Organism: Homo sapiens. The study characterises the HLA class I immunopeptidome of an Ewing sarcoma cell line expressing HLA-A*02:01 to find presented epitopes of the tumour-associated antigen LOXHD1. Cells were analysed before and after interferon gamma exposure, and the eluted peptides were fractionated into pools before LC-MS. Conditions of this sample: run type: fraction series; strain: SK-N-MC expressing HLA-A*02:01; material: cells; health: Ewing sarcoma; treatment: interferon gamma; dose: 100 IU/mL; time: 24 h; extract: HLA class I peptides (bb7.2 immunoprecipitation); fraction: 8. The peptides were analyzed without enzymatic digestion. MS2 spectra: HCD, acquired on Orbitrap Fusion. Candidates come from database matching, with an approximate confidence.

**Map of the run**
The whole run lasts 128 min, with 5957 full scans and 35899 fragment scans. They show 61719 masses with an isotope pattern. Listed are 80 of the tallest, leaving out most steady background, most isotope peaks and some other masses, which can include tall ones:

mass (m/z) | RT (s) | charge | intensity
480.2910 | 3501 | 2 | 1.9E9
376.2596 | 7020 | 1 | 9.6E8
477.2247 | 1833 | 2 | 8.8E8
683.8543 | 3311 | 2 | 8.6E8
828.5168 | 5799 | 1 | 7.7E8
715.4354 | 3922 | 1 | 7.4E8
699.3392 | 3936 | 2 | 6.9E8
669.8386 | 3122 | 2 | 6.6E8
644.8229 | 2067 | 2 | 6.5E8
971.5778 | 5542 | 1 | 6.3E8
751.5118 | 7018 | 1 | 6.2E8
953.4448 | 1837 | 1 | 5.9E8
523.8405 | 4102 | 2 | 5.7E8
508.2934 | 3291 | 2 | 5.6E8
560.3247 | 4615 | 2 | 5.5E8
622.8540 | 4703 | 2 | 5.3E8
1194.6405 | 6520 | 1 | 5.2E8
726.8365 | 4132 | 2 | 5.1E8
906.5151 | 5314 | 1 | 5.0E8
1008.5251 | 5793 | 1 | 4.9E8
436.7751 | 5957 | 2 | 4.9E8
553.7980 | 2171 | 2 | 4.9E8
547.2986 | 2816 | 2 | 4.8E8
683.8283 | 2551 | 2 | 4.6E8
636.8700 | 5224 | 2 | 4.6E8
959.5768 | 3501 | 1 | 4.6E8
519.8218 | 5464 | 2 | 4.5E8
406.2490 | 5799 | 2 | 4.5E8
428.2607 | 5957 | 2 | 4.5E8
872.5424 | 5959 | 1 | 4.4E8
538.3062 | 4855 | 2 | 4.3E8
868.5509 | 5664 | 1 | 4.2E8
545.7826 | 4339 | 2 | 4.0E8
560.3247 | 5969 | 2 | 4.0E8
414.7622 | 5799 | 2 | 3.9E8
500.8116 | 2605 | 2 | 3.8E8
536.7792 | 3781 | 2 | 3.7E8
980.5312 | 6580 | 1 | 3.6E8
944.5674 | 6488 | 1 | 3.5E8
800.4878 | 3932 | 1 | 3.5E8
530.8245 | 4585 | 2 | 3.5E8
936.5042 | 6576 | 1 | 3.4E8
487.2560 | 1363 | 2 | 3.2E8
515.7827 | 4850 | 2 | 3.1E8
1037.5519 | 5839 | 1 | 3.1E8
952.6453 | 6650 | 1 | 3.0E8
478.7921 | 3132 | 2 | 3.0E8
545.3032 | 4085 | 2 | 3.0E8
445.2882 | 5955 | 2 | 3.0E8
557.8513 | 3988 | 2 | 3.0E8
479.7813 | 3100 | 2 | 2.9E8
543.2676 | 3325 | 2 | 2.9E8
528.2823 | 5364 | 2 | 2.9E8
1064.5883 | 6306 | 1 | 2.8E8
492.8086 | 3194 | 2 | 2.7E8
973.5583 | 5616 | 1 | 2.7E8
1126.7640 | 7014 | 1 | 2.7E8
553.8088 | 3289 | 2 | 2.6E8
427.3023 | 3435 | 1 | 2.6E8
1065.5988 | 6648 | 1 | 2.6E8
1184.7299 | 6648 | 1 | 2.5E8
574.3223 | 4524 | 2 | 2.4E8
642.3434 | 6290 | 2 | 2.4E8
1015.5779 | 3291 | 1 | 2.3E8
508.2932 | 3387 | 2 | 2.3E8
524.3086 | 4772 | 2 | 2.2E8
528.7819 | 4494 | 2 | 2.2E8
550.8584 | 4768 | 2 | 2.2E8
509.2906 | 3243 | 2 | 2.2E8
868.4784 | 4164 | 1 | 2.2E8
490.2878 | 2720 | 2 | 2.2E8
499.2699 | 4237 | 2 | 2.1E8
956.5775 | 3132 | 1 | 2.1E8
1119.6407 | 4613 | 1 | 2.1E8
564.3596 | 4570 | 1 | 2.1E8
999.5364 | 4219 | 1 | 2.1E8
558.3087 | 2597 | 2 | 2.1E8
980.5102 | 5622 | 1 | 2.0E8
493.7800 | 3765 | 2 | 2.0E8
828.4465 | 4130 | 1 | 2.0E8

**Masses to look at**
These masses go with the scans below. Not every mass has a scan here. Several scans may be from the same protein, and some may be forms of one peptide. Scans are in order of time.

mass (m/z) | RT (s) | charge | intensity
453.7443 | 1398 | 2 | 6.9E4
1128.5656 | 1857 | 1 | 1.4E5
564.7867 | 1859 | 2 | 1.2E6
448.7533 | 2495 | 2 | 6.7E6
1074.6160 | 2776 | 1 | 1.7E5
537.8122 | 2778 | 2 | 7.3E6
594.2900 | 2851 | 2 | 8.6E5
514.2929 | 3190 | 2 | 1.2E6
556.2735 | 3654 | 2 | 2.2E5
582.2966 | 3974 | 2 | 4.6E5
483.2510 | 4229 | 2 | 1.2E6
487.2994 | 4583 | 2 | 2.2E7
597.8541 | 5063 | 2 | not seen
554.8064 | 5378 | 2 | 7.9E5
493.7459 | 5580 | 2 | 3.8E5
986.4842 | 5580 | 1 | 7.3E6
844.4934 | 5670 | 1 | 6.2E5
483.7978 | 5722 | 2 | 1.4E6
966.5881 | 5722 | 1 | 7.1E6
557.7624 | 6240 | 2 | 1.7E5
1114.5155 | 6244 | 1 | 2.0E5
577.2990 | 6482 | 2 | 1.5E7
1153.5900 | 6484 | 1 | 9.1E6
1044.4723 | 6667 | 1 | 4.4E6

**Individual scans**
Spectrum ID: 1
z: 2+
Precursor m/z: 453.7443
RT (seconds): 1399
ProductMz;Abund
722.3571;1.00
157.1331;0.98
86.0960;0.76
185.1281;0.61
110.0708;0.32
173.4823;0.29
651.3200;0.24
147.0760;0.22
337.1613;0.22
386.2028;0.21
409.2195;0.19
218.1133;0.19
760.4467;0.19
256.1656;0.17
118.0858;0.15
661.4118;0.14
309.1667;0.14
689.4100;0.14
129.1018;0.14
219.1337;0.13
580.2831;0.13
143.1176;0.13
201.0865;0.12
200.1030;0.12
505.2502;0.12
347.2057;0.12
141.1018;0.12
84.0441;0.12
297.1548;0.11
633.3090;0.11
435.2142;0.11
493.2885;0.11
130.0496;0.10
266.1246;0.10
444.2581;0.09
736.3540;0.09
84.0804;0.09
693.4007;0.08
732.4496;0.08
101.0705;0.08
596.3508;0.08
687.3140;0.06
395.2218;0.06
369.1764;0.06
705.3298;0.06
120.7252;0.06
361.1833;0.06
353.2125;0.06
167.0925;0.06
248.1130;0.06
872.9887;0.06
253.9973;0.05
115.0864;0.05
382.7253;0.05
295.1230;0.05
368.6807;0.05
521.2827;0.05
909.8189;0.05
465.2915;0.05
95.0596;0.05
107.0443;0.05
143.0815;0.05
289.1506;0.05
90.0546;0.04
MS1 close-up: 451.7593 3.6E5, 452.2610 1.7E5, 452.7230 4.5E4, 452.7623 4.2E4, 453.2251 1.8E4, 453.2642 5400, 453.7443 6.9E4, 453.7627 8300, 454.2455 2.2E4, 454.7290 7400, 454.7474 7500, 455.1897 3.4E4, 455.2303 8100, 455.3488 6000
Potential peptides:
  ALAAGHPAQA: almost certain
From: Spectrin beta chain, non-erythrocytic 2 (SPTBN2, O15020)
Labelled peaks:
m/z 90.0546: y1
m/z 218.1133: y2
m/z 289.1506: y3
m/z 386.2028: y4
m/z 580.2831: y6
m/z 651.3200: y7
m/z 722.3571: y8
m/z 185.1281: b2
m/z 256.1656: b3
m/z 521.2827: b6
m/z 409.2195: b9^2
m/z 200.1030: y2-H2O
m/z 201.0865: y2-NH3
m/z 369.1764: y4-NH3
m/z 705.3298: y8-NH3
m/z 157.1331: a2
m/z 493.2885: a6
m/z 115.0864: int(AA-CO)
m/z 143.0815: int(AA)
m/z 266.1246: int(AGH)
m/z 297.1548: int(PAQ)
m/z 337.1613: int(AAGH)
m/z 84.0441: imm(Q-NH3)
m/z 86.0960: imm(L/I)
m/z 101.0705: imm(Q)
m/z 110.0708: imm(H)

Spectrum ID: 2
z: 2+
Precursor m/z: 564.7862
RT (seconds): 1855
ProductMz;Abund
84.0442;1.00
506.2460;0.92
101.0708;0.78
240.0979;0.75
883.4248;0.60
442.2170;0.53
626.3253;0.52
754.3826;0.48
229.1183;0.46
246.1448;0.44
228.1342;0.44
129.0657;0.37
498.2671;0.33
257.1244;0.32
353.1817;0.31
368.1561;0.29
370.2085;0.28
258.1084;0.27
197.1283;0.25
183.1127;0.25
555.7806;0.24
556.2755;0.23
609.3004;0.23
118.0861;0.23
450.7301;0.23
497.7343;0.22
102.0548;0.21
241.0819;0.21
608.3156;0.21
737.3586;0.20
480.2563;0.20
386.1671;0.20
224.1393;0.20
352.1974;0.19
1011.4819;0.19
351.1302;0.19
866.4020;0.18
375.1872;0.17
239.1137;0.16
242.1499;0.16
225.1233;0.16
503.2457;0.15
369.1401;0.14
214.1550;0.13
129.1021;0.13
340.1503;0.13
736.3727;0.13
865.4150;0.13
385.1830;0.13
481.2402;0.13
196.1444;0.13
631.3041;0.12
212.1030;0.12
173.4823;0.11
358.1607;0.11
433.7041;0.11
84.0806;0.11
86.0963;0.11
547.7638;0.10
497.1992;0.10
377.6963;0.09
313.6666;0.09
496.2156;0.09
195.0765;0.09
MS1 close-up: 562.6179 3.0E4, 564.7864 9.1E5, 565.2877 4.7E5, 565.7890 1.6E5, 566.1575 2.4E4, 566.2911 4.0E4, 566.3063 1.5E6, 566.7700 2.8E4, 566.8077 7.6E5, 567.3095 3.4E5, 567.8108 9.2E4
Potential peptides:
  QLQQQQEQV: almost certain
From: Transcription factor AP-4 (TFAP4, Q01664)
Labelled peaks:
m/z 118.0861: y1
m/z 246.1448: y2
m/z 375.1872: y3
m/z 503.2457: y4
m/z 631.3041: y5
m/z 242.1499: b2
m/z 370.2085: b3
m/z 498.2671: b4
m/z 626.3253: b5
m/z 754.3826: b6
m/z 883.4248: b7
m/z 1011.4819: b8
m/z 228.1342: y2-H2O
m/z 229.1183: y2-NH3
m/z 358.1607: y3-NH3
m/z 224.1393: b2-H2O
m/z 225.1233: b2-NH3
m/z 352.1974: b3-H2O
m/z 353.1817: b3-NH3
m/z 480.2563: b4-H2O
m/z 481.2402: b4-NH3
m/z 608.3156: b5-H2O
m/z 609.3004: b5-NH3
m/z 736.3727: b6-H2O
m/z 737.3586: b6-NH3
m/z 865.4150: b7-H2O
m/z 866.4020: b7-NH3
m/z 101.0708: a1
m/z 214.1550: a2
m/z 555.7806: p-H2O^2
m/z 556.2755: p-NH3^2
m/z 240.0979: int(QE-H2O)
m/z 257.1244: int(QQ)
m/z 258.1084: int(QE)
m/z 368.1561: int(QQE-H2O)
m/z 385.1830: int(QQQ)
m/z 386.1671: int(QQE)
m/z 84.0442: imm(E-H2O)
m/z 86.0963: imm(L/I)
m/z 102.0548: imm(E)

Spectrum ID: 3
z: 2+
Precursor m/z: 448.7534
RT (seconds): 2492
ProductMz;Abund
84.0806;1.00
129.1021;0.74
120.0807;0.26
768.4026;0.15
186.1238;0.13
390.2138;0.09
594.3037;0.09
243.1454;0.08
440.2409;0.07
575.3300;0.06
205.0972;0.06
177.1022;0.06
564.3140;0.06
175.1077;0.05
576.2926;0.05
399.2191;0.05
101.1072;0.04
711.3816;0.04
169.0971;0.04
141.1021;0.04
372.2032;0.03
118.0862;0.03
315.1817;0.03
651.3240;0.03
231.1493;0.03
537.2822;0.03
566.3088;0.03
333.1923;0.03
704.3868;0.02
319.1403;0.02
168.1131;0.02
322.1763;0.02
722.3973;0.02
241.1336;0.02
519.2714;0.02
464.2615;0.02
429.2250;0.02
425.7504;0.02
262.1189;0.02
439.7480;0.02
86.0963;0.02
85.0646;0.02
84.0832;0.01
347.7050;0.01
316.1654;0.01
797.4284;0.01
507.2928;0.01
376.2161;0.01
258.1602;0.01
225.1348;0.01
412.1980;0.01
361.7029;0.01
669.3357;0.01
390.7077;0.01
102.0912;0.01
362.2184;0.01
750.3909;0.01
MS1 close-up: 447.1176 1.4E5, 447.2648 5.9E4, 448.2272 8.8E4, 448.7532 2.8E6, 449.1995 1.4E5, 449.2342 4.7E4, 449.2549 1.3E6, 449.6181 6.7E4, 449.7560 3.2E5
Potential peptides:
  KGFGGKFGV: almost certain
From: Src substrate cortactin (CTTN, Q14247)
Labelled peaks:
m/z 118.0862: y1
m/z 175.1077: y2
m/z 322.1763: y3
m/z 507.2928: y5
m/z 564.3140: y6
m/z 711.3816: y7
m/z 768.4026: y8
m/z 186.1238: b2
m/z 333.1923: b3
m/z 390.2138: b4
m/z 575.3300: b6
m/z 722.3973: b7
m/z 361.7029: b7^2
m/z 168.1131: b2-H2O
m/z 169.0971: b2-NH3
m/z 315.1817: b3-H2O
m/z 316.1654: b3-NH3
m/z 372.2032: b4-H2O
m/z 429.2250: b5-H2O
m/z 704.3868: b7-H2O
m/z 101.1072: a1
m/z 362.2184: a4
m/z 439.7480: p-H2O^2
m/z 440.2409: p-NH3^2
m/z 243.1454: int(GGK)
m/z 262.1189: int(GFG)
m/z 319.1403: int(GFGG)
m/z 84.0806: imm(K-NH3)
m/z 120.0807: imm(F)

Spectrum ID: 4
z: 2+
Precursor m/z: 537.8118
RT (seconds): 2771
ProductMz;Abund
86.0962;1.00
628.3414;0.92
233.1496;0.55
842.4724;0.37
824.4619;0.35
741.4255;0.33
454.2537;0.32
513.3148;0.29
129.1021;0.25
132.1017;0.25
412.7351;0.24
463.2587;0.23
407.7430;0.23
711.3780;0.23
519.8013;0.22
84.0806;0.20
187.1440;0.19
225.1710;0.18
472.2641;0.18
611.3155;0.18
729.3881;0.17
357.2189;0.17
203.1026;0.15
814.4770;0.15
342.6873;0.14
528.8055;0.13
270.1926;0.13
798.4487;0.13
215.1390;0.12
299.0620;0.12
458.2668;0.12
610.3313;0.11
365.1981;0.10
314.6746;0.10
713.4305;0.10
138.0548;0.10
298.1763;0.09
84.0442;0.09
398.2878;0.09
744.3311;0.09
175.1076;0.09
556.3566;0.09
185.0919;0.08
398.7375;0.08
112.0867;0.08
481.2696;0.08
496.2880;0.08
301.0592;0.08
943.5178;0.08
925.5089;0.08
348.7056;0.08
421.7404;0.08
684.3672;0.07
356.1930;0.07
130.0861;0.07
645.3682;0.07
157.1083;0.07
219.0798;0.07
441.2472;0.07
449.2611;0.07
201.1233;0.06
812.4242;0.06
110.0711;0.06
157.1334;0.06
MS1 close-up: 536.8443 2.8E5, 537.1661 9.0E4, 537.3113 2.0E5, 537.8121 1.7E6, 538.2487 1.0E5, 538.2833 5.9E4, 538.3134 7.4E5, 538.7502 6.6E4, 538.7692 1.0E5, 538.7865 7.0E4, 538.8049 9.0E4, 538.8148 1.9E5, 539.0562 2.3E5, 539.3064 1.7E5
Potential peptides:
  RIKDDLTTI: highly likely
From: HAUS augmin-like complex subunit 6 (HAUS6, Q7Z4H7)
Labelled peaks:
m/z 132.1017: y1
m/z 233.1496: y2
m/z 270.1926: b2
m/z 398.2878: b3
m/z 513.3148: b4
m/z 628.3414: b5
m/z 314.6746: b5^2
m/z 741.4255: b6
m/z 842.4724: b7
m/z 421.7404: b7^2
m/z 943.5178: b8
m/z 472.2641: b8^2
m/z 215.1390: y2-H2O
m/z 496.2880: b4-NH3
m/z 610.3313: b5-H2O
m/z 611.3155: b5-NH3
m/z 824.4619: b7-H2O
m/z 412.7351: b7-H2O^2
m/z 925.5089: b8-H2O
m/z 463.2587: b8-H2O^2
m/z 713.4305: a6
m/z 814.4770: a7
m/z 528.8055: p-H2O^2
m/z 175.1076: int(TT-CO)
m/z 185.0919: int(TT-H2O)
m/z 203.1026: int(TT)
m/z 84.0806: imm(K-NH3)
m/z 86.0962: imm(L/I)
m/z 112.0867: imm(R-NH3)

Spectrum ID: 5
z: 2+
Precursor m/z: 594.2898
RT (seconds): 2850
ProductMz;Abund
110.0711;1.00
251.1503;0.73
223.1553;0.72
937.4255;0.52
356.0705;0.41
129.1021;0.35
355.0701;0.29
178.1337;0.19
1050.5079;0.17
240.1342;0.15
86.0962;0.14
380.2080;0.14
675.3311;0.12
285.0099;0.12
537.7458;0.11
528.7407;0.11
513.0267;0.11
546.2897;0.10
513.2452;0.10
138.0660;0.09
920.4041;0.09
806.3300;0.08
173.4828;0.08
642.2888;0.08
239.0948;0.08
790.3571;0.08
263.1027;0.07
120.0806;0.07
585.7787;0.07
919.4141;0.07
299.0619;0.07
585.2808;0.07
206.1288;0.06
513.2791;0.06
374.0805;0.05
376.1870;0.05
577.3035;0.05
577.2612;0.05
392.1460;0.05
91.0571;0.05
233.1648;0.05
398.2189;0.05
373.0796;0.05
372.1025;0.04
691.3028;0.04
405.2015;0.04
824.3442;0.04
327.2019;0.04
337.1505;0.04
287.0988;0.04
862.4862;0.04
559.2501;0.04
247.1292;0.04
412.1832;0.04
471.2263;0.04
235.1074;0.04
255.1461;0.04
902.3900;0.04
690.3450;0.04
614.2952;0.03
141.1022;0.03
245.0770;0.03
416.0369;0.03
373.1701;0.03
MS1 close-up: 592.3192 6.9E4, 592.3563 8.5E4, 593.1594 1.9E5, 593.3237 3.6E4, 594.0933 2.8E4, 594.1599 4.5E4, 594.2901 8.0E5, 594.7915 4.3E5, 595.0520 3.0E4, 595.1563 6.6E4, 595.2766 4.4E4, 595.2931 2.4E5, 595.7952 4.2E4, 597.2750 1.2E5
Potential peptides:
  HLFDEKGNDL: almost certain
From: Translation initiation factor IF-3, mitochondrial (MTIF3, Q9H2K0)
Labelled peaks:
m/z 247.1292: y2
m/z 546.2897: y5
m/z 675.3311: y6
m/z 790.3571: y7
m/z 937.4255: y8
m/z 1050.5079: y9
m/z 251.1503: b2
m/z 398.2189: b3
m/z 513.2452: b4
m/z 642.2888: b5
m/z 471.2263: b8^2
m/z 528.7407: b9^2
m/z 919.4141: y8-H2O
m/z 920.4041: y8-NH3
m/z 380.2080: b3-H2O
m/z 405.2015: b7-H2O^2
m/z 223.1553: a2
m/z 614.2952: a5
m/z 585.2808: p-H2O^2
m/z 585.7787: p-NH3^2
m/z 235.1074: int(FD-CO)
m/z 245.0770: int(DE)
m/z 263.1027: int(FD)
m/z 287.0988: int(GND)
m/z 373.1701: int(DEK)
m/z 376.1870: int(LFD)
m/z 392.1460: int(FDE)
m/z 86.0962: imm(L/I)
m/z 110.0711: imm(H)
m/z 120.0806: imm(F)

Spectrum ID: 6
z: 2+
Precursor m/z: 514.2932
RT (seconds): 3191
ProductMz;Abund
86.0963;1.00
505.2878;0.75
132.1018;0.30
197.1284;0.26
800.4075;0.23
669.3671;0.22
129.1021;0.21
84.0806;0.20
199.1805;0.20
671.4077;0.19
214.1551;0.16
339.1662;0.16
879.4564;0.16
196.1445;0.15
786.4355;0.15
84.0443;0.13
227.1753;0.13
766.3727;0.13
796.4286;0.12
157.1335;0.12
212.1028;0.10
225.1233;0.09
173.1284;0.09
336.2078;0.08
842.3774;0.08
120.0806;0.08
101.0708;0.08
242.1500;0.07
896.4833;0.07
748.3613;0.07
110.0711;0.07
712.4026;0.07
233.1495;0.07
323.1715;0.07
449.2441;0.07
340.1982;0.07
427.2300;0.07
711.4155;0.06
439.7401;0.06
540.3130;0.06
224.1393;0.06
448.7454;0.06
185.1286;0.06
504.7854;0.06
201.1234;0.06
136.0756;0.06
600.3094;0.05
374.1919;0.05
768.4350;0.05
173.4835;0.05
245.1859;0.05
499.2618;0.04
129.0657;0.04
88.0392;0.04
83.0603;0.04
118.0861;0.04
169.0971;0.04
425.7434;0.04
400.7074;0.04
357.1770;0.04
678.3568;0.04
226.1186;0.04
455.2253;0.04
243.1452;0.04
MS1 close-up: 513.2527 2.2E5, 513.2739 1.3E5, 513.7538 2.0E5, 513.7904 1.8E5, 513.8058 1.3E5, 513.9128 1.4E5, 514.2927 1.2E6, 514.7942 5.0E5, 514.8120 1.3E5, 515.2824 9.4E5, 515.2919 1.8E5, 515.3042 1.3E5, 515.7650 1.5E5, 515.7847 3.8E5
Potential peptides:
  QLDPNKSLL: highly likely
From: FAS-associated factor 1 (FAF1, Q9UNN5)
Labelled peaks:
m/z 132.1018: y1
m/z 245.1859: y2
m/z 671.4077: y6
m/z 336.2078: y6^2
m/z 786.4355: y7
m/z 242.1500: b2
m/z 357.1770: b3
m/z 896.4833: b8
m/z 448.7454: b8^2
m/z 227.1753: y2-H2O
m/z 224.1393: b2-H2O
m/z 225.1233: b2-NH3
m/z 339.1662: b3-H2O
m/z 678.3568: b6-H2O
m/z 766.3727: b7-NH3
m/z 879.4564: b8-NH3
m/z 439.7401: b8-H2O^2
m/z 101.0708: a1
m/z 214.1551: a2
m/z 505.2878: p-H2O^2
m/z 173.1284: int(SL-CO)
m/z 201.1234: int(SL)
m/z 212.1028: int(PN)
m/z 243.1452: int(NK)
m/z 340.1982: int(PNK)
m/z 427.2300: int(PNKS)
m/z 455.2253: int(DPNK)
m/z 540.3130: int(PNKSL)
m/z 84.0443: imm(Q-NH3)
m/z 84.0806: imm(K-NH3)
m/z 86.0963: imm(L/I)
m/z 88.0392: imm(D)

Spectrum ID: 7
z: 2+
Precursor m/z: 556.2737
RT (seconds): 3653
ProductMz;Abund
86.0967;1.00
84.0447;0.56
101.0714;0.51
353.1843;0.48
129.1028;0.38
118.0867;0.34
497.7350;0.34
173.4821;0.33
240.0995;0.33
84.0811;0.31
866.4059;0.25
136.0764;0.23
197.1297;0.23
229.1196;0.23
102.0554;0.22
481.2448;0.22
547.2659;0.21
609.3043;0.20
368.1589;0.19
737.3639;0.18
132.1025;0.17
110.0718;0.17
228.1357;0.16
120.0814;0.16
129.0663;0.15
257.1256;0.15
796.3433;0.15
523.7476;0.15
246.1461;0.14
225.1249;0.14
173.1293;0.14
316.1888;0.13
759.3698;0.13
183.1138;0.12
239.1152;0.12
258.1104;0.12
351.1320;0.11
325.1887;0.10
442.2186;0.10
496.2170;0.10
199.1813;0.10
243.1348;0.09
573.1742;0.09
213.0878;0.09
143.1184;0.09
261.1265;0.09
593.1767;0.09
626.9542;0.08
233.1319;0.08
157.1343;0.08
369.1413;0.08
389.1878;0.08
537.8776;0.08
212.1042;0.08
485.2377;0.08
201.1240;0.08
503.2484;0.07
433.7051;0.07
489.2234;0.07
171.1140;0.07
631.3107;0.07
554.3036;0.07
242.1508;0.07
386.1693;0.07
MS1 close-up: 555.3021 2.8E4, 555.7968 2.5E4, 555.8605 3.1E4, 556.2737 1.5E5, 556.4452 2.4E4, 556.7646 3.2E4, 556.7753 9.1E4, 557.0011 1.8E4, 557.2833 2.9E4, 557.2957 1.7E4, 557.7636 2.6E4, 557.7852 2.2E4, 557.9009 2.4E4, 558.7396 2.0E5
Relative to scan 2, the neutral mass is about 17.03 Da lighter. Shared peaks include that scan's y1, y2, y4 and y5. Moved by the same mass: scan 2's b2 to 225.1249, b3 to 353.1843, b4 to 481.2448, b5 to 609.3043, b6 to 737.3639.
Potential peptides:
  [Gln->pyro-Glu]-QLQQQQEQV: almost certain
From: Transcription factor AP-4 (TFAP4, Q01664)
Labelled peaks:
m/z 118.0867: y1
m/z 246.1461: y2
m/z 503.2484: y4
m/z 631.3107: y5
m/z 759.3698: y6
m/z 225.1249: b2
m/z 353.1843: b3
m/z 481.2448: b4
m/z 609.3043: b5
m/z 737.3639: b6
m/z 866.4059: b7
m/z 228.1357: y2-H2O
m/z 229.1196: y2-NH3
m/z 485.2377: y4-H2O
m/z 84.0447: a1
m/z 197.1297: a2
m/z 325.1887: a3
m/z 547.2659: p-H2O^2
m/z 240.0995: int(QE-H2O)
m/z 242.1508: int(LQ)
m/z 257.1256: int(QQ)
m/z 258.1104: int(QE)
m/z 368.1589: int(QQE-H2O)
m/z 386.1693: int(QQE)
m/z 86.0967: imm(L/I)
m/z 101.0714: imm(Q)
m/z 102.0554: imm(E)

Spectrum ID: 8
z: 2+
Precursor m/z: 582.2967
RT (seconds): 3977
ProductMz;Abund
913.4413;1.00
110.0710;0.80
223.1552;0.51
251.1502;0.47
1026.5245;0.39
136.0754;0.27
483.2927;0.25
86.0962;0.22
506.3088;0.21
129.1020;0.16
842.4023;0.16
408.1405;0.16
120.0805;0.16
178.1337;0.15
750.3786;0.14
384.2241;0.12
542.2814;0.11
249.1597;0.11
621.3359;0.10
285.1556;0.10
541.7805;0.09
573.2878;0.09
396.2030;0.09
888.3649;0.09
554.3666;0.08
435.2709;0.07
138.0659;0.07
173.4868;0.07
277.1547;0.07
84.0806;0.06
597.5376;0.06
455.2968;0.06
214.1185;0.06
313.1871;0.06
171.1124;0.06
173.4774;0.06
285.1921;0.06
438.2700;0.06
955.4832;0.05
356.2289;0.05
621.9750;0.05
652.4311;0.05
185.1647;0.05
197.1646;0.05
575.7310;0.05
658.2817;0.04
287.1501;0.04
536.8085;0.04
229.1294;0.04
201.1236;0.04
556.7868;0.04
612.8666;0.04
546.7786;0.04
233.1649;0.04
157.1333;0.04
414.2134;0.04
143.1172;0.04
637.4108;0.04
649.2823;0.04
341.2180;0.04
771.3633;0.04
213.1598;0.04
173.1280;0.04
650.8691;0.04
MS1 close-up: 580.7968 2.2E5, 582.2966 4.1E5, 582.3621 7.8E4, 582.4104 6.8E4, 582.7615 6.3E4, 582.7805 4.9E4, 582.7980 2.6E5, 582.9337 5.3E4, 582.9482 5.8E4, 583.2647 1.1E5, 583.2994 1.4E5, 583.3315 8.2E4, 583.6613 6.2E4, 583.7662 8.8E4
Potential peptides:
  HLYEDLFRA: almost certain
From: Tonsoku-like protein (TONSL, Q96HA7)
Labelled peaks:
m/z 506.3088: y4
m/z 621.3359: y5
m/z 750.3786: y6
m/z 913.4413: y7
m/z 1026.5245: y8
m/z 251.1502: b2
m/z 414.2134: b3
m/z 658.2817: b5
m/z 771.3633: b6
m/z 229.1294: y2-NH3
m/z 396.2030: b3-H2O
m/z 223.1552: a2
m/z 573.2878: p-H2O^2
m/z 249.1597: int(LY-CO)
m/z 277.1547: int(LY)
m/z 408.1405: int(YED)
m/z 86.0962: imm(L/I)
m/z 110.0710: imm(H)
m/z 120.0805: imm(F)
m/z 136.0754: imm(Y)

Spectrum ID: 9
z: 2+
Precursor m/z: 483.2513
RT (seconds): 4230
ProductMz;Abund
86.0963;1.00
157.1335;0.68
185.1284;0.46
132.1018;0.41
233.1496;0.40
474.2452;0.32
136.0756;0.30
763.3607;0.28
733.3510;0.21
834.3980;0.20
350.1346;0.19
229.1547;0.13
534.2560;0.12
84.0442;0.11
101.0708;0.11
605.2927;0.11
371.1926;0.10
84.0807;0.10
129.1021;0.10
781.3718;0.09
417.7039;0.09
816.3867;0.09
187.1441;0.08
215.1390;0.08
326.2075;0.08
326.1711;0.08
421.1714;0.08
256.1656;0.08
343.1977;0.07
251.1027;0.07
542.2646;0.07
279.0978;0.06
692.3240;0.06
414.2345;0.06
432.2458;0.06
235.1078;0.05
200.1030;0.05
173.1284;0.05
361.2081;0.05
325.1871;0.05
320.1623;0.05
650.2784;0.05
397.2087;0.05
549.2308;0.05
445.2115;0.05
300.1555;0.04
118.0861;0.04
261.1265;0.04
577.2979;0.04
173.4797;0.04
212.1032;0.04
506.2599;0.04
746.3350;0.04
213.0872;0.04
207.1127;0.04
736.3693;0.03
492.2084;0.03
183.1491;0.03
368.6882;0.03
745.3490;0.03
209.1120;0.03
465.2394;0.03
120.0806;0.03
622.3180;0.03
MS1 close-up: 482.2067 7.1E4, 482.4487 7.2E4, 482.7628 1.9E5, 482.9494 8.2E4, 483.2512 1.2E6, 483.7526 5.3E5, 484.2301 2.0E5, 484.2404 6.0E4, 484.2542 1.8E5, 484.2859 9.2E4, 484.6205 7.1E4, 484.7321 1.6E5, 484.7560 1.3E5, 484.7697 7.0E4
Potential peptides:
  ALADYAQTI: almost certain
From: Spectrin beta chain, non-erythrocytic 2 (SPTBN2, O15020)
Labelled peaks:
m/z 132.1018: y1
m/z 233.1496: y2
m/z 361.2081: y3
m/z 432.2458: y4
m/z 781.3718: y7
m/z 185.1284: b2
m/z 256.1656: b3
m/z 371.1926: b4
m/z 534.2560: b5
m/z 605.2927: b6
m/z 733.3510: b7
m/z 834.3980: b8
m/z 215.1390: y2-H2O
m/z 343.1977: y3-H2O
m/z 414.2345: y4-H2O
m/z 577.2979: y5-H2O
m/z 692.3240: y6-H2O
m/z 763.3607: y7-H2O
m/z 816.3867: b8-H2O
m/z 157.1335: a2
m/z 506.2599: a5
m/z 474.2452: p-H2O^2
m/z 200.1030: int(AQ)
m/z 207.1127: int(YA-CO)
m/z 235.1078: int(YA)
m/z 251.1027: int(DY-CO)
m/z 279.0978: int(DY)
m/z 300.1555: int(LAD)
m/z 350.1346: int(ADY)
m/z 421.1714: int(ADYA)
m/z 84.0442: imm(Q-NH3)
m/z 86.0963: imm(L/I)
m/z 101.0708: imm(Q)
m/z 136.0756: imm(Y)

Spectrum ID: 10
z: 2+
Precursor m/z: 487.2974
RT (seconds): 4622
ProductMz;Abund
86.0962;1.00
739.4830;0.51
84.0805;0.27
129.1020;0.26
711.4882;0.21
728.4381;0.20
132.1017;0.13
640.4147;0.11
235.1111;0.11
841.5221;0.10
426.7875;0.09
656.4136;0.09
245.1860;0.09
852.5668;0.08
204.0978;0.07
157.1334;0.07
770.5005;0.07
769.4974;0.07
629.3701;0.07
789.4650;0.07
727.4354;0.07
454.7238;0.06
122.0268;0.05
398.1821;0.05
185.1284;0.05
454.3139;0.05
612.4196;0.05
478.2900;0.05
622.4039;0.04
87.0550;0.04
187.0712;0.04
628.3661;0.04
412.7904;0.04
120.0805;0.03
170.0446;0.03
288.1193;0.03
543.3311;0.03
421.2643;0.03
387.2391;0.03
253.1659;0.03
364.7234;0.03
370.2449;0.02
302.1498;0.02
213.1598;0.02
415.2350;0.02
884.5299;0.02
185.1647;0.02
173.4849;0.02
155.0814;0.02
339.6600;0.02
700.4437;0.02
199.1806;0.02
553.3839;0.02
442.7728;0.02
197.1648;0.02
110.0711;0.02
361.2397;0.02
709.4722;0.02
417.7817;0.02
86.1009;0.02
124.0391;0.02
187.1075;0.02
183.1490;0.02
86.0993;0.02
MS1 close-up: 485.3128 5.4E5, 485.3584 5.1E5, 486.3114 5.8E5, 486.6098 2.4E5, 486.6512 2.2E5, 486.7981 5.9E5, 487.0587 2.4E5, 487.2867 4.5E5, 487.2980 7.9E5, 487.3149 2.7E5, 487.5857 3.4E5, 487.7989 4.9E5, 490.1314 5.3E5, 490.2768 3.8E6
Potential peptides:
  ALLRVSVLC: almost certain
From: Apolipoprotein L1 (APOL1, O14791)
Labelled peaks:
m/z 122.0268: y1
m/z 235.1111: y2
m/z 789.4650: y7
m/z 185.1284: b2
m/z 454.3139: b4
m/z 553.3839: b5
m/z 640.4147: b6
m/z 739.4830: b7
m/z 370.2449: b7^2
m/z 852.5668: b8
m/z 426.7875: b8^2
m/z 442.7728: y8-H2O^2
m/z 622.4039: b6-H2O
m/z 361.2397: b7-H2O^2
m/z 417.7817: b8-H2O^2
m/z 157.1334: a2
m/z 612.4196: a6
m/z 711.4882: a7
m/z 478.2900: p-H2O^2
m/z 185.1647: int(VL-CO)
m/z 187.1075: int(VS)
m/z 213.1598: int(VL)
m/z 86.0962: imm(L/I)

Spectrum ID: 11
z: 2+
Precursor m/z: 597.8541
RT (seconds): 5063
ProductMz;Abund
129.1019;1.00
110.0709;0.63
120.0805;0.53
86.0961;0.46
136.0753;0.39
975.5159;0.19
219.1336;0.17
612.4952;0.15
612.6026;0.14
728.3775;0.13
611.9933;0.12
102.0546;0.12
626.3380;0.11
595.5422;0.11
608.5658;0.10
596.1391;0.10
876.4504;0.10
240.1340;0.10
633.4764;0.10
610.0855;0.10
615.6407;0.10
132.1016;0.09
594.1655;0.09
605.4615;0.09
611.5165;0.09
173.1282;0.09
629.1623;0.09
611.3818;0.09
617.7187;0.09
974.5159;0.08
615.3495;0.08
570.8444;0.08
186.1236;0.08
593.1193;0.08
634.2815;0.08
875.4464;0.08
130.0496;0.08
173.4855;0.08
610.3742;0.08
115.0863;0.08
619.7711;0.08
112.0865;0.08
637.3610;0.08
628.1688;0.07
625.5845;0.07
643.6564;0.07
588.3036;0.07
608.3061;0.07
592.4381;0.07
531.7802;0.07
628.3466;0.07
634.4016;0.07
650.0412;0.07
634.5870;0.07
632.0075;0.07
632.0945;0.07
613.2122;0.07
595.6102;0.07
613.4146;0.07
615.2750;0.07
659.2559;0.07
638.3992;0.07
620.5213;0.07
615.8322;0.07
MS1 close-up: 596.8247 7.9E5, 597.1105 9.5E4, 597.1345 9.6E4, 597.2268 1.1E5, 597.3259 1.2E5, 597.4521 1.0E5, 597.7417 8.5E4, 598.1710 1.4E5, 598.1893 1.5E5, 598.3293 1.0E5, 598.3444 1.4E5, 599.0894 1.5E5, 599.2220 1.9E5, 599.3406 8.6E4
Potential peptides: not identified

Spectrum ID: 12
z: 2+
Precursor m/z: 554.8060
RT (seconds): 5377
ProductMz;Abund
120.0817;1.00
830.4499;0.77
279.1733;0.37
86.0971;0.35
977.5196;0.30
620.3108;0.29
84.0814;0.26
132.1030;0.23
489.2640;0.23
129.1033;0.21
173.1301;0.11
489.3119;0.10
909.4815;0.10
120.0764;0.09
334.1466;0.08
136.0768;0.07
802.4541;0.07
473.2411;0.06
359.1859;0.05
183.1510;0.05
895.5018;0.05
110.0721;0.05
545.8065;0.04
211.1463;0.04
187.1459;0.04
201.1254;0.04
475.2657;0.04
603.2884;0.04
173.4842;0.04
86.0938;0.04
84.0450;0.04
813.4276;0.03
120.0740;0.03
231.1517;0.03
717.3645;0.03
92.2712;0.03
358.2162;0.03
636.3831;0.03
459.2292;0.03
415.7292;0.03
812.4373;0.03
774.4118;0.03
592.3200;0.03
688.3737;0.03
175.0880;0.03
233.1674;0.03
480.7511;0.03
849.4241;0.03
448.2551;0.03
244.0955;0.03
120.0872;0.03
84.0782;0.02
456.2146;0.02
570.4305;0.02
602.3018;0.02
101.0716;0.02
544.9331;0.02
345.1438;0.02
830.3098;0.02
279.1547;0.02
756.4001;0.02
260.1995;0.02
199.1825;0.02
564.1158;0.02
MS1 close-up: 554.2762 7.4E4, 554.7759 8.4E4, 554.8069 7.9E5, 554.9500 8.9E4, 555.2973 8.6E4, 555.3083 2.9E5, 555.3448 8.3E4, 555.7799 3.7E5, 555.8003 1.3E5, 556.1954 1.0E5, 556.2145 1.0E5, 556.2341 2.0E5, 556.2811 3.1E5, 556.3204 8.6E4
Potential peptides:
  KTDQFPLFL: almost certain
From: FAS-associated factor 1 (FAF1, Q9UNN5)
Labelled peaks:
m/z 132.1030: y1
m/z 279.1733: y2
m/z 489.3119: y4
m/z 636.3831: y5
m/z 473.2411: b4
m/z 620.3108: b5
m/z 717.3645: b6
m/z 359.1859: b6^2
m/z 830.4499: b7
m/z 415.7292: b7^2
m/z 977.5196: b8
m/z 489.2640: b8^2
m/z 456.2146: b4-NH3
m/z 602.3018: b5-H2O
m/z 603.2884: b5-NH3
m/z 812.4373: b7-H2O
m/z 813.4276: b7-NH3
m/z 480.7511: b8-NH3^2
m/z 592.3200: a5
m/z 802.4541: a7
m/z 545.8065: p-H2O^2
m/z 183.1510: int(PL-CO)
m/z 211.1463: int(PL)
m/z 244.0955: int(DQ)
m/z 345.1438: int(TDQ)
m/z 358.2162: int(FPL)
m/z 84.0450: imm(Q-NH3)
m/z 84.0814: imm(K-NH3)
m/z 86.0971: imm(L/I)
m/z 101.0716: imm(Q)
m/z 120.0817: imm(F)

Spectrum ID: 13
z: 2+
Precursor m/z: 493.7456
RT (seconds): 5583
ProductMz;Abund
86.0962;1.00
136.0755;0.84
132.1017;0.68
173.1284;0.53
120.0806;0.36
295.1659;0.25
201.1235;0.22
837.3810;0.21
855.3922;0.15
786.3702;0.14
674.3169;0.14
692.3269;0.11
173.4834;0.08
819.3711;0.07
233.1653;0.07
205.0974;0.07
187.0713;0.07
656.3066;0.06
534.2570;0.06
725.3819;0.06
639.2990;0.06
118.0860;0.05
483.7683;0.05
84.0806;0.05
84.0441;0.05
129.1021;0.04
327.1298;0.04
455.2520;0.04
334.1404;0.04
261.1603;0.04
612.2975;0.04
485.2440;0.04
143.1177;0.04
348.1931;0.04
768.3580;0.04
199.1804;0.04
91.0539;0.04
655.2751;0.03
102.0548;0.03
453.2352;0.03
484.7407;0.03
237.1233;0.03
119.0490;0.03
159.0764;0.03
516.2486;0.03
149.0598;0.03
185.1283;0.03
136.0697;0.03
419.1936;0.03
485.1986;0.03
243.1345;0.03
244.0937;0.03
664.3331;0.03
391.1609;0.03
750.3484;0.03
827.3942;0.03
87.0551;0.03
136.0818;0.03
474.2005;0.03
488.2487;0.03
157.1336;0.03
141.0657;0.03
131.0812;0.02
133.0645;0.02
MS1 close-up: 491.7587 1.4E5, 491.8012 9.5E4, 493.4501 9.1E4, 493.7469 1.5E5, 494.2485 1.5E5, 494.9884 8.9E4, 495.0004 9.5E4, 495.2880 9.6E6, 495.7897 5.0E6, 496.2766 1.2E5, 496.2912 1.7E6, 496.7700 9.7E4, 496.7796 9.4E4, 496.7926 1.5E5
Potential peptides:
  SLFGEGTYL: almost certain
From: Protein mono-ADP-ribosyltransferase PARP16 (PARP16, Q8N5Y8)
Labelled peaks:
m/z 132.1017: y1
m/z 295.1659: y2
m/z 453.2352: y4
m/z 639.2990: y6
m/z 786.3702: y7
m/z 201.1235: b2
m/z 348.1931: b3
m/z 534.2570: b5
m/z 692.3269: b7
m/z 855.3922: b8
m/z 768.3580: y7-H2O
m/z 516.2486: b5-H2O
m/z 674.3169: b7-H2O
m/z 837.3810: b8-H2O
m/z 173.1284: a2
m/z 664.3331: a7
m/z 827.3942: a8
m/z 484.7407: p-H2O^2
m/z 131.0812: int(GT-CO)
m/z 141.0657: int(GT-H2O)
m/z 159.0764: int(GT)
m/z 187.0713: int(GE)
m/z 205.0974: int(FG)
m/z 233.1653: int(LF-CO)
m/z 244.0937: int(GEG)
m/z 261.1603: int(LF)
m/z 334.1404: int(FGE)
m/z 391.1609: int(FGEG)
m/z 84.0441: imm(E-H2O)
m/z 86.0962: imm(L/I)
m/z 102.0548: imm(E)
m/z 120.0806: imm(F)
m/z 136.0755: imm(Y)

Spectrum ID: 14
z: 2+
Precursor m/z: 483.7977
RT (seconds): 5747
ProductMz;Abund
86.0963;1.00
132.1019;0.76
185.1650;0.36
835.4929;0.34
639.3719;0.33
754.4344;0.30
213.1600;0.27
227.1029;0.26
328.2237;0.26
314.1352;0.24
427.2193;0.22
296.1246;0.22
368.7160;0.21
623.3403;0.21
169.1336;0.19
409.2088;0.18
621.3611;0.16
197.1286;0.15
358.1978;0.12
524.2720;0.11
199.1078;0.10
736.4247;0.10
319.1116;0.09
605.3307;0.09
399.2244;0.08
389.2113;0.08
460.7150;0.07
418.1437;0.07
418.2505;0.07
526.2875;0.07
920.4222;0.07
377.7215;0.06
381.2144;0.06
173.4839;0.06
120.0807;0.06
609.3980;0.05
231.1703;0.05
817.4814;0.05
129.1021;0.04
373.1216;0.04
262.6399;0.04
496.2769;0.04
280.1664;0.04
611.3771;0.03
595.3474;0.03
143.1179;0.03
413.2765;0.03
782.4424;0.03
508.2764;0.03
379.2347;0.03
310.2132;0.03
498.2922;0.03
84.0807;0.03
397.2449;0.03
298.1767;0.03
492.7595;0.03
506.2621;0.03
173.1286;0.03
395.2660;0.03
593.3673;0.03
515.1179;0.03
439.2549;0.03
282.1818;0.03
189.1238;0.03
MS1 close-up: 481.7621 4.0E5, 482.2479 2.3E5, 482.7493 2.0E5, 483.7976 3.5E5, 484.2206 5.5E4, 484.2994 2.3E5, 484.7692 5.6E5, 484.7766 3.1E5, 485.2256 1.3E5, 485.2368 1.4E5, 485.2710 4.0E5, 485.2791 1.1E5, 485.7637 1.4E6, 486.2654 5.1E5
Potential peptides:
  VLPESLPVL: almost certain
From: HAUS augmin-like complex subunit 6 (HAUS6, Q7Z4H7)
Labelled peaks:
m/z 132.1019: y1
m/z 231.1703: y2
m/z 328.2237: y3
m/z 754.4344: y7
m/z 213.1600: b2
m/z 310.2132: b3
m/z 439.2549: b4
m/z 526.2875: b5
m/z 639.3719: b6
m/z 736.4247: b7
m/z 835.4929: b8
m/z 508.2764: b5-H2O
m/z 621.3611: b6-H2O
m/z 817.4814: b8-H2O
m/z 185.1650: a2
m/z 498.2922: a5
m/z 611.3771: a6
m/z 169.1336: int(PV-CO)
m/z 197.1286: int(PV)
m/z 199.1078: int(PE-CO)
m/z 227.1029: int(PE)
m/z 280.1664: int(SLP-H2O)
m/z 296.1246: int(PES-H2O)
m/z 298.1767: int(SLP)
m/z 314.1352: int(PES)
m/z 397.2449: int(SLPV)
m/z 427.2193: int(LPES)
m/z 524.2720: int(PESLP)
m/z 623.3403: int(PESLPV)
m/z 86.0963: imm(L/I)

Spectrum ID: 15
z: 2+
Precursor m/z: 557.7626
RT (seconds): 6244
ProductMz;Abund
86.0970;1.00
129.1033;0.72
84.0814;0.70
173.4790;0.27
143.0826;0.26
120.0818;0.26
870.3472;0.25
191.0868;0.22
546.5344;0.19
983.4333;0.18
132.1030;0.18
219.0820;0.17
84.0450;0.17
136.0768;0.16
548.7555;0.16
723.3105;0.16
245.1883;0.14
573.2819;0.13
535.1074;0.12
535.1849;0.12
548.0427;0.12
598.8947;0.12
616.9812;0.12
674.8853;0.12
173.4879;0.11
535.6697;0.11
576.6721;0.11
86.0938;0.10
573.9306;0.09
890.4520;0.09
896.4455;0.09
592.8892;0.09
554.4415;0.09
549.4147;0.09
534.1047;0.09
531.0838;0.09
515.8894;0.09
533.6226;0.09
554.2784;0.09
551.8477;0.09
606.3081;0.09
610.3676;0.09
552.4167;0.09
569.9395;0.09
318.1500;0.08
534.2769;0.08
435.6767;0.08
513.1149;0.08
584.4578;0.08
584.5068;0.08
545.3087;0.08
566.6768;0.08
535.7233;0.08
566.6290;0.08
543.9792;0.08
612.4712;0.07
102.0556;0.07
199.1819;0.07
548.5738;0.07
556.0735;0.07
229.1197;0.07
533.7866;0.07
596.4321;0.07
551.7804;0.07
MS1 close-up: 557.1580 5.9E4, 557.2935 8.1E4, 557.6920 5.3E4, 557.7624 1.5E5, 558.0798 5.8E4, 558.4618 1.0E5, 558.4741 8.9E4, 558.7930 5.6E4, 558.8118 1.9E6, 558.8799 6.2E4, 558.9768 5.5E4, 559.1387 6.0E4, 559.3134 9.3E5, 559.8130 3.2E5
Potential peptides:
  SMVEEFM[Oxidation]LL: almost certain
From: Exosome complex exonuclease RRP44 (DIS3, Q9Y2L1)
Labelled peaks:
m/z 132.1030: y1
m/z 245.1883: y2
m/z 896.4455: y7
m/z 219.0820: b2
m/z 318.1500: b3
m/z 723.3105: b6
m/z 870.3472: b7
m/z 983.4333: b8
m/z 191.0868: a2
m/z 548.7555: p-H2O^2
m/z 84.0450: imm(E-H2O)
m/z 86.0970: imm(L/I)
m/z 102.0556: imm(E)
m/z 120.0818: imm(F)

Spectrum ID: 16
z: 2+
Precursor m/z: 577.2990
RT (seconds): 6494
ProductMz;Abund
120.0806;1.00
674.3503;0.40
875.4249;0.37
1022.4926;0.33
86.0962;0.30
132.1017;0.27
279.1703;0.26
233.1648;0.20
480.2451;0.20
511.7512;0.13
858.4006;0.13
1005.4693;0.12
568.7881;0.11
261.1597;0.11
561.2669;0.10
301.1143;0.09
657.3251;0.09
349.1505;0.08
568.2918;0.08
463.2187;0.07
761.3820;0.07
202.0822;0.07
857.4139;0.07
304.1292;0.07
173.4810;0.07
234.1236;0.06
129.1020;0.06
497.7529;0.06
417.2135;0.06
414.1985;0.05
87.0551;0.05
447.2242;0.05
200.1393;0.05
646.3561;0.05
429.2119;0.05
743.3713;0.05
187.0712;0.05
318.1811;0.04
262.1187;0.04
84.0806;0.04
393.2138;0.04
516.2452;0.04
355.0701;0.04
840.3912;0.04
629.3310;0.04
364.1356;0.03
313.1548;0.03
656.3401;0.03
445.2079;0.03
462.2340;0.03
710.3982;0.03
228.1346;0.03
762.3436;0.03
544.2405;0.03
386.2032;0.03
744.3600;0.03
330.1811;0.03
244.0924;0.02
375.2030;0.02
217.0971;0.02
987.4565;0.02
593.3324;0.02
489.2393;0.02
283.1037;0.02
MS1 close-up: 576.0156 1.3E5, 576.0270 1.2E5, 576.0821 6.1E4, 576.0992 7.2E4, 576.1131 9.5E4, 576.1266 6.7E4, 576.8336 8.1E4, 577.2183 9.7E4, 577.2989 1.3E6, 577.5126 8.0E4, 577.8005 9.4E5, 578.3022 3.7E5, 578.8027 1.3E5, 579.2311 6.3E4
Potential peptides:
  FLGENISNFL: almost certain
From: Apolipoprotein L1 (APOL1, O14791)
Labelled peaks:
m/z 132.1017: y1
m/z 279.1703: y2
m/z 393.2138: y3
m/z 480.2451: y4
m/z 593.3324: y5
m/z 261.1597: b2
m/z 318.1811: b3
m/z 447.2242: b4
m/z 561.2669: b5
m/z 674.3503: b6
m/z 761.3820: b7
m/z 875.4249: b8
m/z 1022.4926: b9
m/z 375.2030: y3-H2O
m/z 462.2340: y4-H2O
m/z 463.2187: y4-NH3
m/z 429.2119: b4-H2O
m/z 544.2405: b5-NH3
m/z 656.3401: b6-H2O
m/z 657.3251: b6-NH3
m/z 743.3713: b7-H2O
m/z 744.3600: b7-NH3
m/z 857.4139: b8-H2O
m/z 858.4006: b8-NH3
m/z 1005.4693: b9-NH3
m/z 233.1648: a2
m/z 646.3561: a6
m/z 568.2918: p-H2O^2
m/z 568.7881: p-NH3^2
m/z 187.0712: int(GE)
m/z 200.1393: int(NI-CO)
m/z 202.0822: int(SN)
m/z 228.1346: int(NI)
m/z 234.1236: int(NF-CO)
m/z 244.0924: int(EN)
m/z 262.1187: int(NF)
m/z 283.1037: int(GEN-H2O)
m/z 301.1143: int(GEN)
m/z 349.1505: int(SNF)
m/z 414.1985: int(LGEN)
m/z 86.0962: imm(L/I)
m/z 87.0551: imm(N)
m/z 120.0806: imm(F)

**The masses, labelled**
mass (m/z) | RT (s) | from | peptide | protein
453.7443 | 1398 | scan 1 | ALAAGHPAQA | SPTBN2
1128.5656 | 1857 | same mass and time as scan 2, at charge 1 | QLQQQQEQV | TFAP4
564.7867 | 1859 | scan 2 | QLQQQQEQV | TFAP4
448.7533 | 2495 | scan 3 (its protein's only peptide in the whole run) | KGFGGKFGV | CTTN (rests on one peptide)
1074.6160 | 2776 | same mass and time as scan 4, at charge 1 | RIKDDLTTI | HAUS6
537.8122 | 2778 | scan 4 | RIKDDLTTI | HAUS6
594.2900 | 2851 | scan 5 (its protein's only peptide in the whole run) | HLFDEKGNDL | MTIF3 (rests on one peptide)
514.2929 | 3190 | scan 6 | QLDPNKSLL | FAF1
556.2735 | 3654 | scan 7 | [Gln->pyro-Glu]-QLQQQQEQV | TFAP4
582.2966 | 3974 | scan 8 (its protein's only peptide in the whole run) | HLYEDLFRA | TONSL (rests on one peptide)
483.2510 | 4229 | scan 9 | ALADYAQTI | SPTBN2
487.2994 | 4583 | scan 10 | ALLRVSVLC | APOL1
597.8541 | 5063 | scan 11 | not assigned | -
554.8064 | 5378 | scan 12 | KTDQFPLFL | FAF1
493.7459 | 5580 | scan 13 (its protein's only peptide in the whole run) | SLFGEGTYL | PARP16 (rests on one peptide)
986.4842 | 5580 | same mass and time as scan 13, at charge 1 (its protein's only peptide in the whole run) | SLFGEGTYL | PARP16 (rests on one peptide)
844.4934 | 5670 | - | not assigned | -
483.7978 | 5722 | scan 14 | VLPESLPVL | HAUS6
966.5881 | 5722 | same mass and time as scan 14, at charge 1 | VLPESLPVL | HAUS6
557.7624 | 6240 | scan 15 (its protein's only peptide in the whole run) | SMVEEFM[Oxidation]LL | DIS3 (rests on one peptide)
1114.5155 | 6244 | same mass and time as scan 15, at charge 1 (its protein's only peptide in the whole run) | SMVEEFM[Oxidation]LL | DIS3 (rests on one peptide)
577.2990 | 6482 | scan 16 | FLGENISNFL | APOL1
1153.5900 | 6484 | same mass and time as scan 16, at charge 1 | FLGENISNFL | APOL1
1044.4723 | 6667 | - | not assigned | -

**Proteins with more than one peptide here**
- Scans 1 and 9: 2 peptides of Spectrin beta chain, non-erythrocytic 2 (SPTBN2, O15020). These scans cover residues 1024-1033 and 1636-1644 of its 2390 residues.
- Scans 4 and 14: 2 peptides of HAUS augmin-like complex subunit 6 (HAUS6, Q7Z4H7). These scans cover residues 357-365 and 620-628 of its 955 residues.
- Scans 6 and 12: 2 peptides of FAS-associated factor 1 (FAF1, Q9UNN5). These scans cover residues 444-452 and 626-634 of its 650 residues.
- Scans 10 and 16: 2 peptides of Apolipoprotein L1 (APOL1, O14791). These scans cover residues 5-13 and 257-266 of its 398 residues.